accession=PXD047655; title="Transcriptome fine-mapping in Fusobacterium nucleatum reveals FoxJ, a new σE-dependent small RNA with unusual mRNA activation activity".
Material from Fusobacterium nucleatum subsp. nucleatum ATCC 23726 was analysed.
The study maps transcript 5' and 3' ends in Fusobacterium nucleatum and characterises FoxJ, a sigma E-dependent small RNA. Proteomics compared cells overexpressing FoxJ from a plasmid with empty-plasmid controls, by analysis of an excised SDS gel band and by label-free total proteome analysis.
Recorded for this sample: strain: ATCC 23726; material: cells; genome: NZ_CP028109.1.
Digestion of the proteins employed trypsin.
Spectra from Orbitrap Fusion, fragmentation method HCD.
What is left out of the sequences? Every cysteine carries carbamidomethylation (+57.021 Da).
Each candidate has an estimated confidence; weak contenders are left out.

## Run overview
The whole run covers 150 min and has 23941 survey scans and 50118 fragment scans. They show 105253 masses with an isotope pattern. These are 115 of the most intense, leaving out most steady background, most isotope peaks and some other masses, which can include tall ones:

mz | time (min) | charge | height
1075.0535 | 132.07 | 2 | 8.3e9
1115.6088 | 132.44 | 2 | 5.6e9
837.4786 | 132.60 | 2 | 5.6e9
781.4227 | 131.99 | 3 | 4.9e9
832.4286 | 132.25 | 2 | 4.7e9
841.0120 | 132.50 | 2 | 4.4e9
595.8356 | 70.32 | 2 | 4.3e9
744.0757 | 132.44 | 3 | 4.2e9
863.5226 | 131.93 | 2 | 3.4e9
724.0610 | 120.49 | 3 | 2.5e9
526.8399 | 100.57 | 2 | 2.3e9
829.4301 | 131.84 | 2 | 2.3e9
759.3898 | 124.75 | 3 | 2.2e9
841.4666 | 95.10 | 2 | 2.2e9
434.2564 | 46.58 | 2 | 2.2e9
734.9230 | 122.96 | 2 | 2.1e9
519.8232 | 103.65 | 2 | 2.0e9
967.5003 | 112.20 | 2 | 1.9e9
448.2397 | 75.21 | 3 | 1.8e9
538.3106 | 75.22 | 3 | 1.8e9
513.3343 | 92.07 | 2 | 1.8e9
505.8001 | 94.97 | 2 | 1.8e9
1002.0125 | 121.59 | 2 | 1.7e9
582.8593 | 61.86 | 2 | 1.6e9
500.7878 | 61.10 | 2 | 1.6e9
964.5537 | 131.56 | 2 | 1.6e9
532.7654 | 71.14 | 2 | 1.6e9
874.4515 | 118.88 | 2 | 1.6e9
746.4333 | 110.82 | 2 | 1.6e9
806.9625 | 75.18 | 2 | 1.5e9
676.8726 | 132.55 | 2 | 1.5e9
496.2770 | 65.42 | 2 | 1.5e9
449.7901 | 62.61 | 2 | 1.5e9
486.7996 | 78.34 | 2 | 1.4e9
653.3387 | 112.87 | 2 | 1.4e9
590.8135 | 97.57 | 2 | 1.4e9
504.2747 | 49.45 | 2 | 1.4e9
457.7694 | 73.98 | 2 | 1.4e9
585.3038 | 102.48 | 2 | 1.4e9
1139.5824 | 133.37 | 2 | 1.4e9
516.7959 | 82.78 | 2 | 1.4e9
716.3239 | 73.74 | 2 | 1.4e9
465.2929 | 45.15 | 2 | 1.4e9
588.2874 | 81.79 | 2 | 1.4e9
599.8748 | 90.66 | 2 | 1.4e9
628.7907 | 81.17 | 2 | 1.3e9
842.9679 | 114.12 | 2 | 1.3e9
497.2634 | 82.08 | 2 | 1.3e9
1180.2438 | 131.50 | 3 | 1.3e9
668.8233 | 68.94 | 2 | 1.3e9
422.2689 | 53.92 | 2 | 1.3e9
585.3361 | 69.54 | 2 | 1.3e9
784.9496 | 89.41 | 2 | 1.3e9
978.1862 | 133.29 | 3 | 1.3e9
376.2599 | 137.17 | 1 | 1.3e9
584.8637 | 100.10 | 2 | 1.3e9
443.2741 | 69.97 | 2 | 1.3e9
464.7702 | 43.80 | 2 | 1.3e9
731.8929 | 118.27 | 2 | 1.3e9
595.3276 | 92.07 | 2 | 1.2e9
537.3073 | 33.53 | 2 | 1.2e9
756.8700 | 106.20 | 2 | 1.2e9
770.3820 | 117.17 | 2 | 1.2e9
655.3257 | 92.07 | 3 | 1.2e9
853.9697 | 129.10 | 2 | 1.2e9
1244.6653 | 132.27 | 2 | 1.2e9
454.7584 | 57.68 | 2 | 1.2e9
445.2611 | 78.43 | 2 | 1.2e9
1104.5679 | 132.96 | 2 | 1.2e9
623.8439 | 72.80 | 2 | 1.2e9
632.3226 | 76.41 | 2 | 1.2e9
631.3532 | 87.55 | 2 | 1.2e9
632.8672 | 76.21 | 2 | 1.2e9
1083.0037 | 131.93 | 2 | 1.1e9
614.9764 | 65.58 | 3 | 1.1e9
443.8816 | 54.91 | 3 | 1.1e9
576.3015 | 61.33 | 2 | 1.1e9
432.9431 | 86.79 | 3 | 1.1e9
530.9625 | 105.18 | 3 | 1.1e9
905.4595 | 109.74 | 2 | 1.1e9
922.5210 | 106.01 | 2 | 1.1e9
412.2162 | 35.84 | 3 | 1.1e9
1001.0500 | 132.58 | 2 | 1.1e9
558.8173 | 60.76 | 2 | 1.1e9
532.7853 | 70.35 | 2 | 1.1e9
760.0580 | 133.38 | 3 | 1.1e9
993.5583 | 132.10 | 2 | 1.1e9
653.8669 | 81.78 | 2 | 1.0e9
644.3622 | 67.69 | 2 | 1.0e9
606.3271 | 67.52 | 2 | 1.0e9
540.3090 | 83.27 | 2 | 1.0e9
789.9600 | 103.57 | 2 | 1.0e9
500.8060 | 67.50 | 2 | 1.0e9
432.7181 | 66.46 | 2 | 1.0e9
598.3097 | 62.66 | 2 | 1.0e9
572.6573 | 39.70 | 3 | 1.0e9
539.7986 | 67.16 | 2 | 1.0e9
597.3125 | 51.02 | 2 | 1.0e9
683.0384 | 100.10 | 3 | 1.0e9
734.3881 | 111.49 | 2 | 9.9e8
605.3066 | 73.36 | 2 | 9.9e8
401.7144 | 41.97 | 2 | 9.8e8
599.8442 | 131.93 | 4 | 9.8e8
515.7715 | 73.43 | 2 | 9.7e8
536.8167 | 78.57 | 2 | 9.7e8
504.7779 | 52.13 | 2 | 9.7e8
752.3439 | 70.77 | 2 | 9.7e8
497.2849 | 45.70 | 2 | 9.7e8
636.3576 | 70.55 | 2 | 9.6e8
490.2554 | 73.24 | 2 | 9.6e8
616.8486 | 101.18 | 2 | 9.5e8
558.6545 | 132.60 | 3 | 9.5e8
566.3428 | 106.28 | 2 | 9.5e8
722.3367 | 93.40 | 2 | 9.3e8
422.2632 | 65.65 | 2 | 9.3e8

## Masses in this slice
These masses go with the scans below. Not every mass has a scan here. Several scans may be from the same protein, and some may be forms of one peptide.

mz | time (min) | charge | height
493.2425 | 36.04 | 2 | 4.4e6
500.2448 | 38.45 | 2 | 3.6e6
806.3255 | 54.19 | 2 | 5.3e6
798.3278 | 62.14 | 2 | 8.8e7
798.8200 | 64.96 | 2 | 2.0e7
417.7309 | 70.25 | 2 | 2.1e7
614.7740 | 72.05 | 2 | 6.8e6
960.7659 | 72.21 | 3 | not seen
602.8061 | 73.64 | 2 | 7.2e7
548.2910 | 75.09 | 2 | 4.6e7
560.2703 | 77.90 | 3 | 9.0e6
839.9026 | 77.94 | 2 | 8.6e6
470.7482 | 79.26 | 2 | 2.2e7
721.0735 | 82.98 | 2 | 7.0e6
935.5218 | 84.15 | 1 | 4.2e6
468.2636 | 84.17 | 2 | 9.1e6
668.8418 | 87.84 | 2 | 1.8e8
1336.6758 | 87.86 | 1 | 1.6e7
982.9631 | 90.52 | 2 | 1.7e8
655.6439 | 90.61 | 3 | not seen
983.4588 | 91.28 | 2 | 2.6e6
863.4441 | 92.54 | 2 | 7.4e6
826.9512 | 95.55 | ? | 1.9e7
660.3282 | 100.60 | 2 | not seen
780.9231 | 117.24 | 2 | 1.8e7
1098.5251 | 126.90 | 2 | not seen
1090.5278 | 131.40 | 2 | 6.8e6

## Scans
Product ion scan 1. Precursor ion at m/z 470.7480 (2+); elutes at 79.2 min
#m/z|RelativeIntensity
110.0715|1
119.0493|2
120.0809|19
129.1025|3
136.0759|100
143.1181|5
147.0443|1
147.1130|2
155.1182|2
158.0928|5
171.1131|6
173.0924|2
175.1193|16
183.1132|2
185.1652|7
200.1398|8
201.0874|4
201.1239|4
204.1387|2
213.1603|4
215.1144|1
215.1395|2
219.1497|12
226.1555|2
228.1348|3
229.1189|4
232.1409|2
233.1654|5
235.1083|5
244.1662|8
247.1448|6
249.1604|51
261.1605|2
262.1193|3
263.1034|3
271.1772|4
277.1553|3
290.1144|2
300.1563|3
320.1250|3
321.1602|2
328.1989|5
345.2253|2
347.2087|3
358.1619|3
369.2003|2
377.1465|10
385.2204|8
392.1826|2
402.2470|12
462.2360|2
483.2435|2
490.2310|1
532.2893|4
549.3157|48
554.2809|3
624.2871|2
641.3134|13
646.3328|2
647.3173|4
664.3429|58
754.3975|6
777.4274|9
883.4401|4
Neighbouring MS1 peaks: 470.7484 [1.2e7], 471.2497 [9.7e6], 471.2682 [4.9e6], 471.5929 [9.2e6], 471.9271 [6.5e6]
Peak assignments: 175.1193 y1, 345.2253 y3, 402.2470 y4, 549.3157 y5, 664.3429 y6, 777.4274 y7, 277.1553 b2, 392.1826 b3, 158.0928 y1-NH3, 271.1772 y2-NH3, 328.1989 y3-NH3, 385.2204 y4-NH3, 532.2893 y5-NH3, 646.3328 y6-H2O, 647.3173 y6-NH3, 249.1604 a2, 462.2360 prec-NH3++, 143.1181 int. GI-CO, 171.1131 int. GI, 201.1239 int. ID-CO, 228.1348 int. GGI, 229.1189 int. ID, 235.1083 int. DF-CO, 262.1193 int. FGG, 263.1034 int. DF, 320.1250 int. DFG, 377.1465 int. DFGG, 120.0809 immonium F, 136.0759 immonium Y
Sequence: YIDFGGIR
Probability: 0.99

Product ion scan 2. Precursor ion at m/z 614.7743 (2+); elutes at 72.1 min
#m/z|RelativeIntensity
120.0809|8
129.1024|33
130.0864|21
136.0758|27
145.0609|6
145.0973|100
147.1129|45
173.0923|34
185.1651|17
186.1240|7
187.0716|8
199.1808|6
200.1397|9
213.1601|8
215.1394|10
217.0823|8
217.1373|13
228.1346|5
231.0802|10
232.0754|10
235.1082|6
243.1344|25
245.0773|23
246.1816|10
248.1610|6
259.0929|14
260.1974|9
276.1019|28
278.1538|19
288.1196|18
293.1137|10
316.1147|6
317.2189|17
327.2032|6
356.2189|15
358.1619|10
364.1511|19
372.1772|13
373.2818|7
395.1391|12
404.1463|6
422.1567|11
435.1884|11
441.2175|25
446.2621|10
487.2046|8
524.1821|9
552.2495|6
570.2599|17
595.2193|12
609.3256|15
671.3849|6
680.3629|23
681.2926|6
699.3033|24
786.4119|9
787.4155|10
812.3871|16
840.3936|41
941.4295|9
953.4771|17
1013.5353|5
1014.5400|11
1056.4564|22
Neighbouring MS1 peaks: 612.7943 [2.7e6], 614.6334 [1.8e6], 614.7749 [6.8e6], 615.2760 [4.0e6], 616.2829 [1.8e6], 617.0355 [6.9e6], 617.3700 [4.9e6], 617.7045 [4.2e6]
Peak assignments: 147.1129 y1, 278.1538 y2, 441.2175 y3, 570.2599 y4, 699.3033 y5, 812.3871 y6, 941.4295 y7, 1056.4564 y8, 173.0923 b2, 288.1196 b3, 129.1024 y1-H2O, 130.0864 y1-NH3, 552.2495 y4-H2O, 681.2926 y5-H2O, 145.0973 a2, 316.1147 int. ADE, 358.1619 int. DEI, 372.1772 int. EIE, 404.1463 int. EEY-H2O, 422.1567 int. EEY, 487.2046 int. DEIE, 136.0758 immonium Y
Sequence: TADEIEEYMK
Probability: 0.99
Another precursor seems to contribute: SGMLCAYEAVK, 2+, precursor 614.79. Ions: 145.0609 b2, 246.1816 y2, 276.1019 b3, 317.2189 y3, 446.2621 y4, 609.3256 y5, 680.3629 y6, 840.3936 y7, 953.4771 y8

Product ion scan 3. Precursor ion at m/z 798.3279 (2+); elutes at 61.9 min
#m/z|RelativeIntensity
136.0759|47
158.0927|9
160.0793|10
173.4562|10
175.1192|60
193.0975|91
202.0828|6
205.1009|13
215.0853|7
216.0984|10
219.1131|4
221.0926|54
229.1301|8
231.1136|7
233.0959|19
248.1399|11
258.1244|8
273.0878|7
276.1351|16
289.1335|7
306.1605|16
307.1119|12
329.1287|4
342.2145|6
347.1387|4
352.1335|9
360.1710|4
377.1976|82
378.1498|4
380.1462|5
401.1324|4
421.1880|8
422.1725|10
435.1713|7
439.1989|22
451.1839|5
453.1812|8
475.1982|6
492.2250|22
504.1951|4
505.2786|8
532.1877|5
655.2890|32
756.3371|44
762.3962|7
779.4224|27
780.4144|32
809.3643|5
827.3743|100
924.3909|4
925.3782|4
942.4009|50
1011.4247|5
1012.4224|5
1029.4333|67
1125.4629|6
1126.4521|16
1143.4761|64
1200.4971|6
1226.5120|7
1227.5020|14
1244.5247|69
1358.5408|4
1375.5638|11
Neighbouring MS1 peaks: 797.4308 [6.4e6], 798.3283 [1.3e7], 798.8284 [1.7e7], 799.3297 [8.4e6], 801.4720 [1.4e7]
Peak assignments: 175.1192 y1, 306.1605 y2, 377.1976 y3, 492.2250 y4, 655.2890 y5, 756.3371 y6, 827.3743 y7, 942.4009 y8, 1029.4333 y9, 1143.4761 y10, 1244.5247 y11, 1375.5638 y12, 221.0926 b2, 352.1335 b3, 453.1812 b4, 158.0927 y1-NH3, 289.1335 y2-NH3, 360.1710 y3-NH3, 475.1982 y4-NH3, 809.3643 y7-H2O, 924.3909 y8-H2O, 925.3782 y8-NH3, 1011.4247 y9-H2O, 1125.4629 y10-H2O, 1126.4521 y10-NH3, 1226.5120 y11-H2O, 1227.5020 y11-NH3, 1358.5408 y12-NH3, 435.1713 b4-H2O, 193.0975 a2, 202.0828 int. NS, 205.1009 int. MT-CO, 215.0853 int. MT-H2O, 216.0984 int. TN, 233.0959 int. MT, 329.1287 int. MTN-H2O, 347.1387 int. MTN, 380.1462 int. TYD, 451.1839 int. DATY, 136.0759 immonium Y, 1012.4224 y9-H2O isotope
Sequence: GYMTNSDATYDAMR
Probability: 0.99

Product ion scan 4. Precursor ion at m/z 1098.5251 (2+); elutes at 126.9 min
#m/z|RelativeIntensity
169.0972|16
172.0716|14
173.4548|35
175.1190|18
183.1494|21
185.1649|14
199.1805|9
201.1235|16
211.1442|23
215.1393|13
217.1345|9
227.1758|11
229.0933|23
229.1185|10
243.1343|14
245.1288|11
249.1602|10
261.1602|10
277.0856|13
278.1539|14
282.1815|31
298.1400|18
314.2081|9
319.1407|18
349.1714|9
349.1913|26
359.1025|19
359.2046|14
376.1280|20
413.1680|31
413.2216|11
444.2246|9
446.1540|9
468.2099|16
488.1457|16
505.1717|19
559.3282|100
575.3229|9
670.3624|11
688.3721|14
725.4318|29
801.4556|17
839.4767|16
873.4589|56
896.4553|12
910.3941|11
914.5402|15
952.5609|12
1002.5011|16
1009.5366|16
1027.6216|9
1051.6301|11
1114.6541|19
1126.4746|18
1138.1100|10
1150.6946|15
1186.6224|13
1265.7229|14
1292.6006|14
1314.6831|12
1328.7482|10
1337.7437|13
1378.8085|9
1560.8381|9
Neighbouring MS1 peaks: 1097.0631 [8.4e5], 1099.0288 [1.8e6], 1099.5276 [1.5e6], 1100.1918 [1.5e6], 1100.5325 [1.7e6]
Peak assignments: 278.1539 y2, 349.1913 y3, 559.3282 y5, 688.3721 y6, 801.4556 y7, 914.5402 y8, 1027.6216 y9, 1114.6541 y10, 1328.7482 y12, 1560.8381 y14, 229.0933 b2, 376.1280 b3, 505.1717 b4, 670.3624 y6-H2O, 359.1025 b3-NH3, 488.1457 b4-NH3, 282.1815 int. PIA, 314.2081 int. SLI, 413.2216 int. PIAM
Sequence: NNM(ox)EMTMDVSLILEPIAMK
Probability: 0.99

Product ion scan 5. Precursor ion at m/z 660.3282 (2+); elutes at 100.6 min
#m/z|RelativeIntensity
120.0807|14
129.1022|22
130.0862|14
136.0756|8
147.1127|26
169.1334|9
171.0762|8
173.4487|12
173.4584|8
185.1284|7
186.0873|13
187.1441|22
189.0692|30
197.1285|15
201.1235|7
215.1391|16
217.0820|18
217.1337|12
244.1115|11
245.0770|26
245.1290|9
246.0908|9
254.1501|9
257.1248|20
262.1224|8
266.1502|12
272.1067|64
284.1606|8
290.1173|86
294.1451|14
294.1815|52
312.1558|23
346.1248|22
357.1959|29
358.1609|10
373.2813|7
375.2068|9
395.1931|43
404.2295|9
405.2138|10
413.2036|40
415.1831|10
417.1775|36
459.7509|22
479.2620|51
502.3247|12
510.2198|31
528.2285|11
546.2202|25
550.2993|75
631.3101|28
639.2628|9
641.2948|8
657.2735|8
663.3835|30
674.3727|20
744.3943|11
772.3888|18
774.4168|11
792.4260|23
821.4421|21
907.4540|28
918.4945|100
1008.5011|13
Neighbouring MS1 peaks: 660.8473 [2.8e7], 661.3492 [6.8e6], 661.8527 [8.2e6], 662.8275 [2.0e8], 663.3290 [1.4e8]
Peak assignments: 147.1127 y1, 294.1815 y2, 479.2620 y4, 550.2993 y5, 663.3835 y6, 792.4260 y7, 907.4540 y8, 1008.5011 y9, 312.1558 b3, 413.2036 b4, 528.2285 b5, 657.2735 b6, 129.1022 y1-H2O, 130.0862 y1-NH3, 404.2295 y3-H2O, 405.2138 y3-NH3, 774.4168 y7-H2O, 294.1451 b3-H2O, 395.1931 b4-H2O, 510.2198 b5-H2O, 639.2628 b6-H2O, 171.0762 a2, 284.1606 a3, 257.1248 int. AGQ, 346.1248 int. TDE, 358.1609 int. DEI, 120.0807 immonium F
Sequence: (pyro)-QSLTDEIAGQFK
Probability: 0.99

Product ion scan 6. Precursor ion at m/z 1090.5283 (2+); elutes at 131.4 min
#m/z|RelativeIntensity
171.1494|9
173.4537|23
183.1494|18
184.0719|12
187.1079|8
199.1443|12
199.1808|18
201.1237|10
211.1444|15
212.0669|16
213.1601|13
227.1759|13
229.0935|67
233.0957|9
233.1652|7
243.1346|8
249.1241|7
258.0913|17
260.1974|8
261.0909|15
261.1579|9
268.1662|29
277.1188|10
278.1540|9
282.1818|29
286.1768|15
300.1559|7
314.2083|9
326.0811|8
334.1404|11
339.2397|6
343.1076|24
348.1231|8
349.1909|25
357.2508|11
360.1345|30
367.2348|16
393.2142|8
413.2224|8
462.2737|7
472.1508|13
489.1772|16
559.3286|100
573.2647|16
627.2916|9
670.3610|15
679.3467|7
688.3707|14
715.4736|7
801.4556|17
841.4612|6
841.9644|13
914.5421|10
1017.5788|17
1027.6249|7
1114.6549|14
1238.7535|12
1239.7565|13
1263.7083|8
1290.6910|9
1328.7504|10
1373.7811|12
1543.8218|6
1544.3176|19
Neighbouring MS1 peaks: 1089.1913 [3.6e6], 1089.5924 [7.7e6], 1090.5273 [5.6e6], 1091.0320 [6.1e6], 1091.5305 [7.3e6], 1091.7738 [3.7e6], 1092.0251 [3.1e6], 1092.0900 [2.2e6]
Relative to scan 4, the neutral mass is about 15.99 Da lighter. The peaks in common include scan 4's y3, y5, y6, y7, y8, y9, y10 and y12. Shifted by that mass: scan 4's b3 to 360.1345, b4 to 489.1772.
Peak assignments: 278.1540 y2, 349.1909 y3, 462.2737 y4, 559.3286 y5, 688.3707 y6, 801.4556 y7, 914.5421 y8, 1027.6249 y9, 1114.6549 y10, 1328.7504 y12, 229.0935 b2, 360.1345 b3, 489.1772 b4, 670.3610 y6-H2O, 1543.8218 y14-NH3, 212.0669 b2-NH3, 343.1076 b3-NH3, 472.1508 b4-NH3, 183.1494 int. PI-CO, 187.1079 int. VS, 199.1808 int. LI-CO, 201.1237 int. SL, 211.1444 int. PI, 227.1759 int. LI, 233.0957 int. MT, 243.1346 int. LE, 261.0909 int. ME, 282.1818 int. PIA, 314.2083 int. SLI, 348.1231 int. TMD, 413.2224 int. PIAM
Sequence: NNMEMTMDVSLILEPIAMK
Probability: 0.99

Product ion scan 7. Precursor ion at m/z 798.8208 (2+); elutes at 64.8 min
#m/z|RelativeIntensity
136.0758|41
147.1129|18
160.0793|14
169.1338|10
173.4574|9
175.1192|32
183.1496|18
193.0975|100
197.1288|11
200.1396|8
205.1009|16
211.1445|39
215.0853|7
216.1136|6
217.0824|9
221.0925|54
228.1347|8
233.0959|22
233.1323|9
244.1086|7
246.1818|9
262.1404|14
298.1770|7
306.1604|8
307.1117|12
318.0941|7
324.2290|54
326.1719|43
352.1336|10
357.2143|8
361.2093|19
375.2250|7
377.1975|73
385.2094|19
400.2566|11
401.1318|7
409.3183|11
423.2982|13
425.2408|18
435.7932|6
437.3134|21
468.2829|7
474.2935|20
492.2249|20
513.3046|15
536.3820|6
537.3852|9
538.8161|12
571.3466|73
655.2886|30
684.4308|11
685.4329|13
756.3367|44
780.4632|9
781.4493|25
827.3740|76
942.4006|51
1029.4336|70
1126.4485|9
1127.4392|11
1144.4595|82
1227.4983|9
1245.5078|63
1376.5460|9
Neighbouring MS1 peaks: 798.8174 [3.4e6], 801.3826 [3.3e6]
Relative to scan 3, the neutral mass is about 0.99 Da heavier. The peaks in common include that scan's y2, y3, y4, y5, y6, y7, y8 and y9. Shifted by that mass: that scan's y10 to 1144.4595, y11 to 1245.5078, y12 to 1376.5460.
Peak assignments: 175.1192 y1, 306.1604 y2, 377.1975 y3, 492.2249 y4, 655.2886 y5, 756.3367 y6, 827.3740 y7, 942.4006 y8, 1029.4336 y9, 1144.4595 y10, 1245.5078 y11, 1376.5460 y12, 221.0925 b2, 352.1336 b3, 1126.4485 y10-H2O, 1127.4392 y10-NH3, 1227.4983 y11-H2O, 193.0975 a2, 205.1009 int. MT-CO, 215.0853 int. MT-H2O, 217.0824 int. TN(deam), 233.0959 int. MT, 318.0941 int. N(deam)SD, 136.0758 immonium Y
Sequence: GYMTN(deam)SDATYDAMR
Probability: 0.99

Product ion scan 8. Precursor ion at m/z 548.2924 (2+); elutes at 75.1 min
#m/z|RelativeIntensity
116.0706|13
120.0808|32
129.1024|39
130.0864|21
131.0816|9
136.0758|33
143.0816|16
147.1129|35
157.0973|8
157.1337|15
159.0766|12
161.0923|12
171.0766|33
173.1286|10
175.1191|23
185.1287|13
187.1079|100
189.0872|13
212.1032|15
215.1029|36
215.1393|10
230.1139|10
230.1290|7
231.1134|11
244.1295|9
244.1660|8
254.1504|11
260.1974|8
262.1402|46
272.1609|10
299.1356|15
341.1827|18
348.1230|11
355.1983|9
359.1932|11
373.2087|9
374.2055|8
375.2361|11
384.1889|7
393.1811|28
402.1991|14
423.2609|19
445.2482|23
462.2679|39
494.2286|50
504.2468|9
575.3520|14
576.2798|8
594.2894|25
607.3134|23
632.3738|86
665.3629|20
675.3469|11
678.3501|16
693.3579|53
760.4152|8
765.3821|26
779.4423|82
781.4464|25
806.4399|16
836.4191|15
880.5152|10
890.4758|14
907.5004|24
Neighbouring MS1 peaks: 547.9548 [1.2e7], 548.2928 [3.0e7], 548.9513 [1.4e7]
Peak assignments: 175.1191 y1, 375.2361 y3, 462.2679 y4, 575.3520 y5, 632.3738 y6, 779.4423 y7, 907.5004 y8, 189.0872 b2, 890.4758 y8-NH3, 171.0766 b2-H2O, 299.1356 b3-H2O, 161.0923 a2, 120.0808 immonium F
Sequence: STQFGLSSLR
Probability: 0.99
Another precursor seems to contribute: KYTGSGVLASAITMDK, 3+, precursor 547.96. Ions: 147.1129 y1, 262.1402 y2, 393.1811 y3, 494.2286 y4, 594.2894 b6, 607.3134 y5, 678.3501 y6, 693.3579 b7, 765.3821 y7, 806.4399 b8, 836.4191 y8

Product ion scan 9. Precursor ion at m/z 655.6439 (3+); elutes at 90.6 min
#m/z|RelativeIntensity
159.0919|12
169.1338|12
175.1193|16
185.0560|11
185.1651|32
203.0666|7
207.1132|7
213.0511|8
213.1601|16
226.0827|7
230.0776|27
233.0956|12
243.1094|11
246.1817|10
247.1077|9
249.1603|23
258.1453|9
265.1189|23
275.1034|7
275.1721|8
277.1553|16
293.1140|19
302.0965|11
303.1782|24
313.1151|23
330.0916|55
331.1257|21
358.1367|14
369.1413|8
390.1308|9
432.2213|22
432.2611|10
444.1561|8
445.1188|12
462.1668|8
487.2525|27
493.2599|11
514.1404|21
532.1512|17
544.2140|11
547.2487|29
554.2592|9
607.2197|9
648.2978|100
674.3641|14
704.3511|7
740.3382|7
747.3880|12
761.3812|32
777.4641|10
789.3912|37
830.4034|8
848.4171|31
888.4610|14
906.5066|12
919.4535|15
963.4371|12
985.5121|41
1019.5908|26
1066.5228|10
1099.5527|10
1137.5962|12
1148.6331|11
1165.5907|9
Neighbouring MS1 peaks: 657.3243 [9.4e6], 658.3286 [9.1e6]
Peak assignments: 246.1817 y2, 432.2611 y3, 674.3641 y5, 789.3912 y6, 888.4610 y7, 985.5121 y8, 493.2599 y8++, 1099.5527 y9, 230.0776 b2, 331.1257 b3, 462.1668 b4, 213.0511 b2-NH3, 313.1151 b3-H2O, 444.1561 b4-H2O, 607.2197 b5-H2O, 358.1367 int. DNQ, 544.2140 int. DNQW, 554.2592 int. PVDNQ, 740.3382 int. PVDNQW, 159.0919 immonium W
Sequence: DNTMYIQNPVDNQWVK
Probability: 0.99

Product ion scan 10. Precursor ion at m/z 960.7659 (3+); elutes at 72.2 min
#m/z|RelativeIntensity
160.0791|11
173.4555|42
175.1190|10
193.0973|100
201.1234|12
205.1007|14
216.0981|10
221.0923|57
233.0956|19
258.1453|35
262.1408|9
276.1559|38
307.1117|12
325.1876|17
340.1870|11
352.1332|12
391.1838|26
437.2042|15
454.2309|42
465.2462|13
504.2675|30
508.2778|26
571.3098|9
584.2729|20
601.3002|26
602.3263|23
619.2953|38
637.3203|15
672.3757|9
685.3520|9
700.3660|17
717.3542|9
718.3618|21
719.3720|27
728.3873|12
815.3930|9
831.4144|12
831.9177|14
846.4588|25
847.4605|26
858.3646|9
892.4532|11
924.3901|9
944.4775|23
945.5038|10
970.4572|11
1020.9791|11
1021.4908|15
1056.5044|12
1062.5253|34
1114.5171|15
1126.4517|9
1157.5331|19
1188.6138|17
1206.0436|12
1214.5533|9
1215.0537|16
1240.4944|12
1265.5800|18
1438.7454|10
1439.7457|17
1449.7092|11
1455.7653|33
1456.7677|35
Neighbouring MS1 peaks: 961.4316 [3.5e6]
Peak assignments: 276.1559 y2, 391.1838 y3, 504.2675 y4, 619.2953 y5, 718.3618 y6, 846.4588 y7, 1188.6138 y10, 831.4144 y14++, 970.4572 y16++, 1020.9791 y17++, 1056.5044 y18++, 1157.5331 y20++, 1214.5533 y21++, 221.0923 b2, 352.1332 b3, 258.1453 y2-H2O, 1206.0436 y21-NH3++, 193.0973 a2, 831.9177 y14++ isotope, 847.4605 y7 isotope, 1215.0537 y21++ isotope
Sequence: GYMTNSDATYDAMRN(deam)NIDKVDIDEK
Probability: 0.85
Other contenders: GYMTNSDATYDAMRNN(deam)IDKVDIDEK [0.10]

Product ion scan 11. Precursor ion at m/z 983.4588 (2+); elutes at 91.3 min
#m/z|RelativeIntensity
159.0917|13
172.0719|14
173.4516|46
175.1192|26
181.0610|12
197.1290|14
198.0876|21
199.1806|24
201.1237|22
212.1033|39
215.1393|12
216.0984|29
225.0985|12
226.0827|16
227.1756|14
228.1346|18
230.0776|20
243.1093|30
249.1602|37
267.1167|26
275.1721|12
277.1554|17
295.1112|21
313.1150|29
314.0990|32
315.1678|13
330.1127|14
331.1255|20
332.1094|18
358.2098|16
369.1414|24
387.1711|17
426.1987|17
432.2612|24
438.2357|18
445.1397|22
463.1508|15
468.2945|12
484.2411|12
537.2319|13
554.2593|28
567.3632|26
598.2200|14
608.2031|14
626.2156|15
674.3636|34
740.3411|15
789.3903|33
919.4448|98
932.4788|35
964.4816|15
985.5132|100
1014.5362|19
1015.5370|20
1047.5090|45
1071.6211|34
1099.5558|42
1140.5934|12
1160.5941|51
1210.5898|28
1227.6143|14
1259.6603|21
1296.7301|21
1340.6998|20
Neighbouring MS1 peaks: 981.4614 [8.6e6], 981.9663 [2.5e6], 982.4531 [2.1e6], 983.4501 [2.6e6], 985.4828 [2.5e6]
Peak assignments: 432.2612 y3, 674.3636 y5, 789.3903 y6, 985.5132 y8, 1099.5558 y9, 1227.6143 y10, 1340.6998 y11, 332.1094 b3, 463.1508 b4, 626.2156 b5, 1210.5898 y10-NH3, 314.0990 b3-H2O, 445.1397 b4-H2O, 608.2031 b5-H2O, 598.2200 a5, 426.1987 int. NPVD, 554.2593 int. PVDNQ, 740.3411 int. PVDNQW, 159.0917 immonium W
Sequence: DN(deam)TMYIQNPVDNQWVK
Probability: 0.40

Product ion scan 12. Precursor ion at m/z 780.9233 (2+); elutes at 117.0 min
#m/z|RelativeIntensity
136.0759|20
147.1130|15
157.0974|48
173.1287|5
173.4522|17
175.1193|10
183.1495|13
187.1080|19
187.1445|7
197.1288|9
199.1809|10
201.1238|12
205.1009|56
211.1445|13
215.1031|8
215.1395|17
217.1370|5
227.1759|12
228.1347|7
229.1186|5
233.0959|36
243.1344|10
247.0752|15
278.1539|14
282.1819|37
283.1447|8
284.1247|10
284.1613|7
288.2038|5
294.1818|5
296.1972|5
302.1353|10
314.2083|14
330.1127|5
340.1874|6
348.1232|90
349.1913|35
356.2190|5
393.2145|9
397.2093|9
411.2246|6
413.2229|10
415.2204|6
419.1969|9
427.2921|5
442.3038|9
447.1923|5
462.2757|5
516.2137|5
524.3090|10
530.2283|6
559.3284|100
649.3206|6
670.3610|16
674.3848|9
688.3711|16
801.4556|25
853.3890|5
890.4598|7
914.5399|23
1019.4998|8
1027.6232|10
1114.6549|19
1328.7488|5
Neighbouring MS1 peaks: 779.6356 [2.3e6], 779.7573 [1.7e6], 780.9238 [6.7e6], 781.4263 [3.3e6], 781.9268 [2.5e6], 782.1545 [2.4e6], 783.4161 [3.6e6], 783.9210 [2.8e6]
Relative to scan 6, the neutral mass is about 619.21 Da lighter. Shared peaks include that scan's y4, y5, y6, y7, y8, y9, y10 and y12.
Peak assignments: 147.1130 y1, 278.1539 y2, 349.1913 y3, 462.2757 y4, 559.3284 y5, 688.3711 y6, 801.4556 y7, 914.5399 y8, 1027.6232 y9, 1114.6549 y10, 1328.7488 y12, 233.0959 b2, 348.1232 b3, 447.1923 b4, 670.3610 y6-H2O, 330.1127 b3-H2O, 516.2137 b5-H2O, 205.1009 a2, 419.1969 a4, 173.1287 int. SL-CO, 183.1495 int. PI-CO, 187.1080 int. VS, 199.1809 int. LI-CO, 201.1238 int. SL, 211.1445 int. PI, 215.1031 int. DV, 215.1395 int. LE-CO, 227.1759 int. LI, 243.1344 int. LE, 247.0752 int. MD, 282.1819 int. PIA, 284.1247 int. DVS-H2O, 296.1972 int. SLI-H2O, 302.1353 int. DVS, 314.2083 int. SLI, 340.1874 int. LEP, 356.2190 int. ILE, 411.2246 int. EPIA, 413.2229 int. PIAM, 415.2204 int. DVSL, 427.2921 int. SLIL
Sequence: TMDVSLILEPIAMK
Probability: 0.99

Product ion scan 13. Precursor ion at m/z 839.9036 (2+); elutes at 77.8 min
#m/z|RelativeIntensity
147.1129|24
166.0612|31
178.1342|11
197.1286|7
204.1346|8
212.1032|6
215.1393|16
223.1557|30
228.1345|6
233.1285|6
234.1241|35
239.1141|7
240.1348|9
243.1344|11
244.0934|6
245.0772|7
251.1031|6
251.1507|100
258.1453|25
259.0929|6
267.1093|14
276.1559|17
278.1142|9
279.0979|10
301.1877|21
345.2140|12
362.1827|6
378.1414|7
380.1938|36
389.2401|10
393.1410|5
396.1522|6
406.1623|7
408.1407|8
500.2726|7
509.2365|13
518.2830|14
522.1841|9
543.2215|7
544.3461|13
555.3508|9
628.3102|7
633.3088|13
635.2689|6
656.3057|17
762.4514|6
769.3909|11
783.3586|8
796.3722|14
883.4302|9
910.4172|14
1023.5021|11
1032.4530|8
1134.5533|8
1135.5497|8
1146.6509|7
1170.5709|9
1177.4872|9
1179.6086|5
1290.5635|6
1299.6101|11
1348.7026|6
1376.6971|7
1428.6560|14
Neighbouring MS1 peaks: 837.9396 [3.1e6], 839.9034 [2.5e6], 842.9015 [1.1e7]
Peak assignments: 147.1129 y1, 276.1559 y2, 389.2401 y3, 518.2830 y4, 633.3088 y5, 796.3722 y6, 910.4172 y7, 1023.5021 y8, 1170.5709 y9, 1299.6101 y10, 1428.6560 y11, 783.3586 y12++, 251.1507 b2, 380.1938 b3, 509.2365 b4, 656.3057 b5, 769.3909 b6, 883.4302 b7, 1290.5635 b10, 258.1453 y2-H2O, 500.2726 y4-H2O, 362.1827 b3-H2O, 223.1557 a2, 628.3102 a5, 215.1393 int. EI-CO, 228.1345 int. LN, 239.1141 int. HE-CO, 243.1344 int. EI, 245.0772 int. DE, 251.1031 int. YD-CO, 259.0929 int. EE, 267.1093 int. HE, 278.1142 int. NY, 279.0979 int. YD, 378.1414 int. HEE-H2O, 393.1410 int. NYD, 396.1522 int. HEE, 406.1623 int. EEF, 408.1407 int. YDE, 522.1841 int. NYDE, 543.2215 int. HEEF
Sequence: LHEEFLNYDEIEK
Probability: 0.99

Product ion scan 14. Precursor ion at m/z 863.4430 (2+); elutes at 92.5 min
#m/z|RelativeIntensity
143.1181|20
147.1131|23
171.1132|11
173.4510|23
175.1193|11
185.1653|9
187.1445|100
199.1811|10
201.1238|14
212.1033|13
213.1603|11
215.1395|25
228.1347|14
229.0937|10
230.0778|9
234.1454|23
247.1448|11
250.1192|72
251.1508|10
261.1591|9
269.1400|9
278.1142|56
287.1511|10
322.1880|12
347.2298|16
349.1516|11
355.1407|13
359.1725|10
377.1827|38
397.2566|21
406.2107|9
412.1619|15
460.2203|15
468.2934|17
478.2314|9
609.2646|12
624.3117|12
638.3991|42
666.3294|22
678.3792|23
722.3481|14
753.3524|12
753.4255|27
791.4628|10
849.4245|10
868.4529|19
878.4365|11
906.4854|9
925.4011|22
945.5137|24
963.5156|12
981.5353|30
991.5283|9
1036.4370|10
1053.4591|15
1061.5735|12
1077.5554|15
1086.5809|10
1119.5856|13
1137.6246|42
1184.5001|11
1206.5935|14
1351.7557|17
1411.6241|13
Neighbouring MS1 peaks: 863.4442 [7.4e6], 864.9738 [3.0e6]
Peak assignments: 147.1131 y1, 234.1454 y2, 347.2298 y3, 1086.5809 y9, 406.2107 b3, 460.2203 b4-NH3
Sequence: KYNAYYSFQTILSK
Probability: 0.90

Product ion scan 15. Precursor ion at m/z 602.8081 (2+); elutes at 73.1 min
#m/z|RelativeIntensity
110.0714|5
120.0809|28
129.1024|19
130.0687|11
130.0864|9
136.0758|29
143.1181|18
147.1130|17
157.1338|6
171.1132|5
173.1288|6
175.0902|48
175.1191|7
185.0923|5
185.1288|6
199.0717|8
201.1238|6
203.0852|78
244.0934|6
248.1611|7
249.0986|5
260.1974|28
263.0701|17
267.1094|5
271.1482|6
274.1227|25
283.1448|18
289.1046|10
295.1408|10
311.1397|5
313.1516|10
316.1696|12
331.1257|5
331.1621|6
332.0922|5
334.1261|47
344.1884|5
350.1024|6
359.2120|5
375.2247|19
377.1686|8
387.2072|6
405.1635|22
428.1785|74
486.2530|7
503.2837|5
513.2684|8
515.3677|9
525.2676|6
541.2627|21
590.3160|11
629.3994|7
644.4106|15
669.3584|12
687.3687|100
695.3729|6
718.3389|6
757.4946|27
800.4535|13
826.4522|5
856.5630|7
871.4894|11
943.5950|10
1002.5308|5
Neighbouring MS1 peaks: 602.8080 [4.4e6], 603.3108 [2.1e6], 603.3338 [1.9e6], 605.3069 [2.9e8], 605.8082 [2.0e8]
Peak assignments: 147.1130 y1, 260.1974 y2, 375.2247 y3, 503.2837 y4, 590.3160 y5, 687.3687 y6, 344.1884 y6++, 800.4535 y7, 871.4894 y8, 1002.5308 y9, 203.0852 b2, 334.1261 b3, 405.1635 b4, 129.1024 y1-H2O, 130.0864 y1-NH3, 486.2530 y4-NH3, 669.3584 y6-H2O, 175.0902 a2, 377.1686 a4, 157.1338 int. AI-CO, 185.0923 int. PS, 185.1288 int. AI, 244.0934 int. QN(deam), 274.1227 int. AMA, 295.1408 int. PSQ-H2O, 313.1516 int. PSQ, 316.1696 int. MAI, 331.1257 int. SQN(deam), 387.2072 int. AMAI, 428.1785 int. PSQN(deam), 541.2627 int. PSQN(deam)L
Sequence: MAMAIPSQN(deam)LK
Probability: 0.99

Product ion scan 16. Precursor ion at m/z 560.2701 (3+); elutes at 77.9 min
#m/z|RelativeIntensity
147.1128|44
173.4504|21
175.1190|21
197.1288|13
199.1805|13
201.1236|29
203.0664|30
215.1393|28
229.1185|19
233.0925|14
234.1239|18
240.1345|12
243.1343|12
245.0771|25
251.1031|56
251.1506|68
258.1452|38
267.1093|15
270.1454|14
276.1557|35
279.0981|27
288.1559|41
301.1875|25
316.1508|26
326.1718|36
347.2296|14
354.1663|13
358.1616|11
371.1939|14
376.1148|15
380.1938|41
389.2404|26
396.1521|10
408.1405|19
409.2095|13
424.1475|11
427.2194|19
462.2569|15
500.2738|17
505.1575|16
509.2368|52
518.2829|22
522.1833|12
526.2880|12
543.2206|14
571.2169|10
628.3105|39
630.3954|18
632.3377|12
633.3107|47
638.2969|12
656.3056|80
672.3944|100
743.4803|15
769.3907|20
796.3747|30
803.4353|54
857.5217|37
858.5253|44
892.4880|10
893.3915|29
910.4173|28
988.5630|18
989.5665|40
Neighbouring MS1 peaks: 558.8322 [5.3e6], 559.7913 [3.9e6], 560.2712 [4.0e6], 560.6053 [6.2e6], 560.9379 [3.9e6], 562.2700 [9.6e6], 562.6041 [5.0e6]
Same neutral mass as scan 13, at another charge and at about the same time. The peaks in common include scan 13's b6, y1, y2, y3, y4, y5, y6 and y7.
Peak assignments: 147.1128 y1, 276.1557 y2, 389.2404 y3, 518.2829 y4, 633.3107 y5, 796.3747 y6, 910.4173 y7, 251.1506 b2, 380.1938 b3, 509.2368 b4, 656.3056 b5, 769.3907 b6, 258.1452 y2-H2O, 500.2738 y4-H2O, 893.3915 y7-NH3, 638.2969 b5-H2O, 628.3105 a5, 358.1616 int. DEI, 396.1521 int. HEE, 408.1405 int. YDE, 522.1833 int. NYDE, 543.2206 int. HEEF
Sequence: LHEEFLNYDEIEK
Probability: 0.99
Another precursor seems to contribute: KMNLQTLLR, 2+, precursor 558.83. Ions: 175.1190 y1, 630.3954 y5, 743.4803 y6, 857.5217 y7, 988.5630 y8

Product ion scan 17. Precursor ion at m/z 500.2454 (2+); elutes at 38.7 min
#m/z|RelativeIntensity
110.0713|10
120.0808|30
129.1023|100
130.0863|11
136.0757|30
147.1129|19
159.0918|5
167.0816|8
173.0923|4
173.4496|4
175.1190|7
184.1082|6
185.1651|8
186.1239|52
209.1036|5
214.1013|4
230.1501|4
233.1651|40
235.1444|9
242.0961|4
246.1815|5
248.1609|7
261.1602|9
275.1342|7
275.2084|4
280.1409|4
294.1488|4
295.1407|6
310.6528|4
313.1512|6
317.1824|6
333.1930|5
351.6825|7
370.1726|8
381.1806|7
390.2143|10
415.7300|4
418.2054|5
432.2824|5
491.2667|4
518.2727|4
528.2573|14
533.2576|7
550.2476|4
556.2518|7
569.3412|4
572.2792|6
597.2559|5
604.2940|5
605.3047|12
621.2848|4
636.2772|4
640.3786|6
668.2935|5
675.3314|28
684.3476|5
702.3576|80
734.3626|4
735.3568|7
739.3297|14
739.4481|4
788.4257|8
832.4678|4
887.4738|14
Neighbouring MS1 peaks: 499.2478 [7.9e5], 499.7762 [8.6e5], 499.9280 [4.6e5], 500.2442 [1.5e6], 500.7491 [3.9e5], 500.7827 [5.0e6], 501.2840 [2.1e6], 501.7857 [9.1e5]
Peak assignments: 147.1129 y1, 294.1488 y2, 381.1806 y3, 597.2559 y5, 668.2935 y6, 739.3297 y7, 370.1726 y7++, 261.1602 b2, 129.1023 y1-H2O, 130.0863 y1-NH3, 230.1501 y2-CH4SO, 317.1824 y3-CH4SO, 533.2576 y5-CH4SO, 604.2940 y6-CH4SO, 675.3314 y7-CH4SO, 233.1651 a2, 120.0808 immonium F
Sequence: FIAASESM(ox)K
Probability: 0.99

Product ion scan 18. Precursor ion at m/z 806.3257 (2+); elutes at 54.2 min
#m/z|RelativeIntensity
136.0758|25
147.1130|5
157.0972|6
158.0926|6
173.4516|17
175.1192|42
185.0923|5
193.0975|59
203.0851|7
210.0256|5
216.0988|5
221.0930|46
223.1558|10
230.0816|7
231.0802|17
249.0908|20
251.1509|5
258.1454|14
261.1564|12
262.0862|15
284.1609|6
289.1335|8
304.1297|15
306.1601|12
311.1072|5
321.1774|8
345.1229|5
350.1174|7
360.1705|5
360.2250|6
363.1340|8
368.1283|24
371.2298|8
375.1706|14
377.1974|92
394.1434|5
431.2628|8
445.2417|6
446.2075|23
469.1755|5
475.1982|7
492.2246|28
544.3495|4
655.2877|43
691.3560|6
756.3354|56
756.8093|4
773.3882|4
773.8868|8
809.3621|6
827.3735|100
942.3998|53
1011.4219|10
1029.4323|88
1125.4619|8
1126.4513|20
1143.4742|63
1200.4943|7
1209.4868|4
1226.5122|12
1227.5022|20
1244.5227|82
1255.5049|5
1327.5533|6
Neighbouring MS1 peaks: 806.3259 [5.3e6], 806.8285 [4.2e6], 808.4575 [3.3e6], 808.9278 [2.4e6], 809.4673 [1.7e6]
Relative to scan 3, this peptide measures about 16.00 Da heavier. Shared peaks include that scan's y4, y5, y6, y7, y8, y9, y10 and y11. Moved by the same mass: scan 3's b3 to 368.1283, b4 to 469.1755.
Peak assignments: 175.1192 y1, 306.1601 y2, 377.1974 y3, 492.2246 y4, 655.2877 y5, 756.3354 y6, 827.3735 y7, 942.3998 y8, 1029.4323 y9, 1143.4742 y10, 1244.5227 y11, 221.0930 b2, 368.1283 b3, 469.1755 b4, 158.0926 y1-NH3, 289.1335 y2-NH3, 360.1705 y3-NH3, 475.1982 y4-NH3, 809.3621 y7-H2O, 1011.4219 y9-H2O, 1125.4619 y10-H2O, 1126.4513 y10-NH3, 1226.5122 y11-H2O, 1227.5022 y11-NH3, 1327.5533 y12-CH4SO, 304.1297 b3-CH4SO, 350.1174 b3-H2O, 193.0975 a2, 203.0851 int. AM, 216.0988 int. TN, 231.0802 int. M(ox)T-H2O, 249.0908 int. M(ox)T, 311.1072 int. YM(ox), 345.1229 int. M(ox)TN-H2O, 363.1340 int. M(ox)TN, 136.0758 immonium Y
Sequence: GYM(ox)TNSDATYDAMR
Probability: 0.99

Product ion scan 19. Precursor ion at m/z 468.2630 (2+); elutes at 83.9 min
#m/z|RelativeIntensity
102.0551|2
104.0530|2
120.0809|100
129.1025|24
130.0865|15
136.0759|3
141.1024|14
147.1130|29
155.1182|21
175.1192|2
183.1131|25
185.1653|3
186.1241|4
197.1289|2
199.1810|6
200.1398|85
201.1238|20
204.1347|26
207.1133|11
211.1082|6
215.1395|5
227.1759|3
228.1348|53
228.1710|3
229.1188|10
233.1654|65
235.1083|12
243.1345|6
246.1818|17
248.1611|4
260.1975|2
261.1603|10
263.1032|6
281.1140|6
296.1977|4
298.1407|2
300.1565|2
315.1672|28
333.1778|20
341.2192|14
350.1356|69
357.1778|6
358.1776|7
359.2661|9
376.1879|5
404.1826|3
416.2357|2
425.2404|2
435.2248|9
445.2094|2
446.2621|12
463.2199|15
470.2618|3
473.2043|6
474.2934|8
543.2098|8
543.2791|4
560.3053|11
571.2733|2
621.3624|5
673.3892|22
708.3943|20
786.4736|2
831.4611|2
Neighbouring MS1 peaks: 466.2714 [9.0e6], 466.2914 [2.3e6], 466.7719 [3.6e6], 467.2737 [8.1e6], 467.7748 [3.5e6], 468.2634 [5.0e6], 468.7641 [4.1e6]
Peak assignments: 147.1130 y1, 246.1818 y2, 359.2661 y3, 474.2934 y4, 621.3624 y5, 708.3943 y6, 228.1348 b2, 315.1672 b3, 129.1025 y1-H2O, 130.0865 y1-NH3, 228.1710 y2-H2O, 211.1082 b2-NH3, 298.1407 b3-NH3, 445.2094 b4-NH3, 200.1398 a2, 183.1131 int. IS-H2O, 201.1238 int. IS, 207.1133 int. SF-CO, 229.1188 int. DL, 235.1083 int. SF, 263.1032 int. FD, 350.1356 int. SFD, 376.1879 int. FDL, 463.2199 int. ISFD, 120.0809 immonium F
Sequence: NISFDLVK
Probability: 0.99

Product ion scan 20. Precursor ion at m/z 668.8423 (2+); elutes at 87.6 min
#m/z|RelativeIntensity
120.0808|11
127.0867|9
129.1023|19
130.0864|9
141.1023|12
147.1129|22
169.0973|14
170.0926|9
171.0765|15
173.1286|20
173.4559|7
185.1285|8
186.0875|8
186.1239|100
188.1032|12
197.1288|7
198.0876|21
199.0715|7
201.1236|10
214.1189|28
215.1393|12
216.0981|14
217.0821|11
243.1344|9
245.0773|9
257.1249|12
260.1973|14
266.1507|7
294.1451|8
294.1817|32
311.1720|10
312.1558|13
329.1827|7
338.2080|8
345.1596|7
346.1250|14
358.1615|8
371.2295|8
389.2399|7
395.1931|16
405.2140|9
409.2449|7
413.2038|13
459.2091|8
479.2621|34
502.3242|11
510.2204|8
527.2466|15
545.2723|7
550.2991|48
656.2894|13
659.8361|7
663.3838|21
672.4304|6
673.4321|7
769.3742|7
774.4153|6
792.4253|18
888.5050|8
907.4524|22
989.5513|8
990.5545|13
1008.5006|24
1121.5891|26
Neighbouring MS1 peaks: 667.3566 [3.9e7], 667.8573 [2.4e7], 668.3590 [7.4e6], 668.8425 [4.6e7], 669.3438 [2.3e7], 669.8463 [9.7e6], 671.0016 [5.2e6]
Compared with scan 5, the neutral mass is about 17.03 Da heavier. Recurring here: that scan's y1, y2, y4, y5, y6, y7, y8 and y9. Shifted by that mass: scan 5's b3 to 329.1827.
Peak assignments: 147.1129 y1, 294.1817 y2, 479.2621 y4, 550.2991 y5, 663.3838 y6, 792.4253 y7, 907.4524 y8, 1008.5006 y9, 1121.5891 y10, 216.0981 b2, 329.1827 b3, 129.1023 y1-H2O, 130.0864 y1-NH3, 405.2140 y3-NH3, 774.4153 y7-H2O, 198.0876 b2-H2O, 199.0715 b2-NH3, 311.1720 b3-H2O, 312.1558 b3-NH3, 413.2038 b4-NH3, 527.2466 b5-H2O, 656.2894 b6-H2O, 769.3742 b7-H2O, 188.1032 a2, 659.8361 prec-H2O++, 173.1286 int. SL-CO, 185.1285 int. IA, 186.0875 int. GQ, 197.1288 int. LT-H2O, 201.1236 int. SL, 215.1393 int. LT, 217.0821 int. TD, 243.1344 int. EI, 245.0773 int. DE, 257.1249 int. AGQ, 346.1250 int. TDE, 358.1615 int. DEI, 459.2091 int. LTDE, 120.0808 immonium F
Sequence: QSLTDEIAGQFK
Probability: 0.99
Another precursor seems to contribute: NVMTSEGILELK, 2+, precursor 667.36. Ions: 214.1189 b2, 260.1973 y2, 345.1596 b3, 389.2399 y3, 502.3242 y4, 672.4304 y6, 888.5050 y8, 989.5513 y9

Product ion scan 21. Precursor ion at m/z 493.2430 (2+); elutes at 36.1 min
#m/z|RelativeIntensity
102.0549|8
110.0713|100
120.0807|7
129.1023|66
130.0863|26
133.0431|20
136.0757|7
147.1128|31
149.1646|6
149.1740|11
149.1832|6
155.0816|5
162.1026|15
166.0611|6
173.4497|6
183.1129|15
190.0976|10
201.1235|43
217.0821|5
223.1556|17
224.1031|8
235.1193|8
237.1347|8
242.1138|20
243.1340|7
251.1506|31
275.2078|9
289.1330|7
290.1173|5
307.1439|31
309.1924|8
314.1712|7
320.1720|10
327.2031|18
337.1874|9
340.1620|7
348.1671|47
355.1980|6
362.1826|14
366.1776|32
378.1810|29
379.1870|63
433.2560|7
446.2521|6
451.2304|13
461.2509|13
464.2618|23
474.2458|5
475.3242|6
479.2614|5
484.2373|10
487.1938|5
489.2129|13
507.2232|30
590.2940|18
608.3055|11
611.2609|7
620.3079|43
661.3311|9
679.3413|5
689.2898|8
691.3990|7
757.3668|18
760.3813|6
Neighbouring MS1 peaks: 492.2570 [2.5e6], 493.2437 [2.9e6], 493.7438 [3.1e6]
Peak assignments: 147.1128 y1, 307.1439 y2, 378.1810 y3, 507.2232 y4, 620.3079 y5, 757.3668 y6, 379.1870 y6++, 366.1776 b3, 479.2614 b4, 608.3055 b5, 679.3413 b6, 129.1023 y1-H2O, 130.0863 y1-NH3, 289.1330 y2-H2O, 290.1173 y2-NH3, 489.2129 y4-H2O, 348.1671 b3-H2O, 461.2509 b4-H2O, 590.2940 b5-H2O, 661.3311 b6-H2O, 102.0549 a1, 201.1235 a2, 484.2373 prec-H2O++, 223.1556 int. HL-CO, 237.1347 int. VH, 243.1340 int. LE, 251.1506 int. HL, 314.1712 int. LEA, 451.2304 int. HLEA, 110.0713 immonium H, 133.0431 immonium C(cam)
Sequence: EVHLEACK
Probability: 0.99
Another precursor seems to contribute: TTHYGEVSETVKK, 3+, precursor 493.59. Ions: 275.2078 y2, 340.1620 b3, 475.3242 y4, 689.2898 b6, 691.3990 y6

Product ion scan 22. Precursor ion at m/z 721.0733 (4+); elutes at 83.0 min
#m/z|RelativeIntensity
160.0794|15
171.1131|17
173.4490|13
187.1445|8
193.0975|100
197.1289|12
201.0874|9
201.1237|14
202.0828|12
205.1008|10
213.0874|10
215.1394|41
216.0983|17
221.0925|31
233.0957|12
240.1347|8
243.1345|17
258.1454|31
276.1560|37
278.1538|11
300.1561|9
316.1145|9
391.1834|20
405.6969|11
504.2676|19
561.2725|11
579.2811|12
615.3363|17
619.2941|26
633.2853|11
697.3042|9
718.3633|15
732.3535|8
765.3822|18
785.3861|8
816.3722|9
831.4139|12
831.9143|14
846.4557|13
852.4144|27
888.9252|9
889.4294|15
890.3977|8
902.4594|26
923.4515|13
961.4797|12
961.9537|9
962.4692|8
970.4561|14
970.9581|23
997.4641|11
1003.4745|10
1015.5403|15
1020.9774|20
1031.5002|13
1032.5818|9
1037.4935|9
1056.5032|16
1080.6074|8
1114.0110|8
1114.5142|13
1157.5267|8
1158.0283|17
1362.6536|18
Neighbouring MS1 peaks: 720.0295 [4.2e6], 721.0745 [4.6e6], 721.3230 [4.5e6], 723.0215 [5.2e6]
Peak assignments: 276.1560 y2, 391.1834 y3, 504.2676 y4, 619.2941 y5, 718.3633 y6, 846.4557 y7, 961.4797 y8, 831.4139 y14++, 888.9252 y15++, 970.4561 y16++, 1020.9774 y17++, 1056.5032 y18++, 1114.0110 y19++, 1157.5267 y20++, 221.0925 b2, 258.1454 y2-H2O, 961.9537 y16-NH3++, 193.0975 a2, 831.9143 y14++ isotope, 889.4294 y15++ isotope, 970.9581 y16++ isotope, 1114.5142 y19++ isotope, 1158.0283 y20++ isotope
Sequence: GYMTNSDATYDAMRN(deam)NIDKVDIDEK selected as M+1
Probability: 0.45
Other contenders: GYMTNSDATYDAMRNN(deam)IDKVDIDEK selected as M+1 [0.40]

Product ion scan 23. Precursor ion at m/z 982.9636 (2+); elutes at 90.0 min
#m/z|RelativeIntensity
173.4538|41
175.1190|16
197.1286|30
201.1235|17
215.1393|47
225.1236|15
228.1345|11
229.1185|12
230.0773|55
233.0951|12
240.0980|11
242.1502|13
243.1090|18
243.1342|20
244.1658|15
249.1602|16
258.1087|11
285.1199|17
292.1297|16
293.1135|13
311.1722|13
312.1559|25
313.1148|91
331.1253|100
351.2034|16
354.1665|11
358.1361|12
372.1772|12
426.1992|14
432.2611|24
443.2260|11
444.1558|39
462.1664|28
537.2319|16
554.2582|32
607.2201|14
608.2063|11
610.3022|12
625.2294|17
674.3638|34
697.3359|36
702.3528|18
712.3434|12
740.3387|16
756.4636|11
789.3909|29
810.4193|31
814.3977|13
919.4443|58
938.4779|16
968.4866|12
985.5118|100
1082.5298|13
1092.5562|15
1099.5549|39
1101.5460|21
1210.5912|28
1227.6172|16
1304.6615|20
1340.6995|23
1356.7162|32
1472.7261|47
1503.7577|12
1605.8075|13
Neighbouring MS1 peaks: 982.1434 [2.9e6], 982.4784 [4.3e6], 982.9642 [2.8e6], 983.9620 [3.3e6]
Same neutral mass as scan 9, at another charge. The peaks in common include scan 9's b2, b3, b4, y3, y5, y6, y8 and y9.
Peak assignments: 432.2611 y3, 674.3638 y5, 789.3909 y6, 985.5118 y8, 1099.5549 y9, 1227.6172 y10, 1340.6995 y11, 1503.7577 y12, 230.0773 b2, 331.1253 b3, 462.1664 b4, 625.2294 b5, 968.4866 y8-NH3, 1082.5298 y9-NH3, 1210.5912 y10-NH3, 313.1148 b3-H2O, 444.1558 b4-H2O, 607.2201 b5-H2O, 608.2063 b5-NH3, 197.1286 int. PV, 233.0951 int. TM, 242.1502 int. IQ, 243.1090 int. QN, 311.1722 int. NPV, 312.1559 int. PVD, 358.1361 int. DNQ, 426.1992 int. NPVD, 554.2582 int. PVDNQ, 740.3387 int. PVDNQW
Sequence: DNTMYIQNPVDNQWVK
Probability: 0.99

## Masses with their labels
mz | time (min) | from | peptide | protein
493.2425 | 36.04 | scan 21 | EVHLEACK | pepP
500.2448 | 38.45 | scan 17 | FIAASESM(ox)K | Lipoprotein (D5RCF3)
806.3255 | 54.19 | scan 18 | GYM(ox)TNSDATYDAMR | Lipoprotein (D5RCF3)
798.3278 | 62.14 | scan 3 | GYMTNSDATYDAMR | Lipoprotein (D5RCF3)
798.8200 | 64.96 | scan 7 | GYMTN(deam)SDATYDAMR | Lipoprotein (D5RCF3)
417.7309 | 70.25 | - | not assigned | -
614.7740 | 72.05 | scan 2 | TADEIEEYMK | pepP
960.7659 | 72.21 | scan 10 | GYMTNSDATYDAMRN(deam)NIDKVDIDEK (site uncertain) | Lipoprotein (D5RCF3)
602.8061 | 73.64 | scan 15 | MAMAIPSQN(deam)LK | Lipoprotein (D5RCF3)
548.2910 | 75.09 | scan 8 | STQFGLSSLR | pepP
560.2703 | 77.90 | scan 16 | LHEEFLNYDEIEK | pepP
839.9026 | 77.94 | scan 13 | LHEEFLNYDEIEK | pepP
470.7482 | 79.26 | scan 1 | YIDFGGIR | pepP
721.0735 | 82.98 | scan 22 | GYMTNSDATYDAMRN(deam)NIDKVDIDEK selected as M+1 (uncertain) | Lipoprotein (D5RCF3)
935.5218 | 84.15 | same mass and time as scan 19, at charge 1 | NISFDLVK | pepP
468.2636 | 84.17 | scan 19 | NISFDLVK | pepP
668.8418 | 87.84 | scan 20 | QSLTDEIAGQFK | Lipoprotein (D5RCF3)
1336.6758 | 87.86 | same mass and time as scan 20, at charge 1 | QSLTDEIAGQFK | Lipoprotein (D5RCF3)
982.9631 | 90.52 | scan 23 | DNTMYIQNPVDNQWVK | Lipoprotein (D5RCF3)
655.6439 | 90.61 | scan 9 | DNTMYIQNPVDNQWVK | Lipoprotein (D5RCF3)
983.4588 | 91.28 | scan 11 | DN(deam)TMYIQNPVDNQWVK (only a guess) | Lipoprotein (D5RCF3), if the peptide is right
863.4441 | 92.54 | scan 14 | KYNAYYSFQTILSK | pepP
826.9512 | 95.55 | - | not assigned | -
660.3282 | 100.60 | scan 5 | (pyro)-QSLTDEIAGQFK | Lipoprotein (D5RCF3)
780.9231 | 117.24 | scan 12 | TMDVSLILEPIAMK | Lipoprotein (D5RCF3)
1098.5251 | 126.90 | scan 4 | NNM(ox)EMTMDVSLILEPIAMK | Lipoprotein (D5RCF3)
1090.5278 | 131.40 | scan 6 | NNMEMTMDVSLILEPIAMK | Lipoprotein (D5RCF3)

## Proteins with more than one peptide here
- Scans 1, 2, 8, 13, 14, 16, 19 and 21: 7 peptides of Xaa-Pro aminopeptidase (pepP, D5REJ1). These scans cover residues 147-154, 208-221, 297-304, 365-374, 406-426 and 449-458 of its 462 residues.
- Scans 3, 4, 5, 6, 7, 9, 10, 12, 15, 17, 18, 20, 22 and 23: 8 peptides of Lipoprotein (HMPREF0397_0888, D5RCF3). These scans cover residues 38-46, 65-94 and 101-153 of its 256 residues. Scan 11 may belong here too.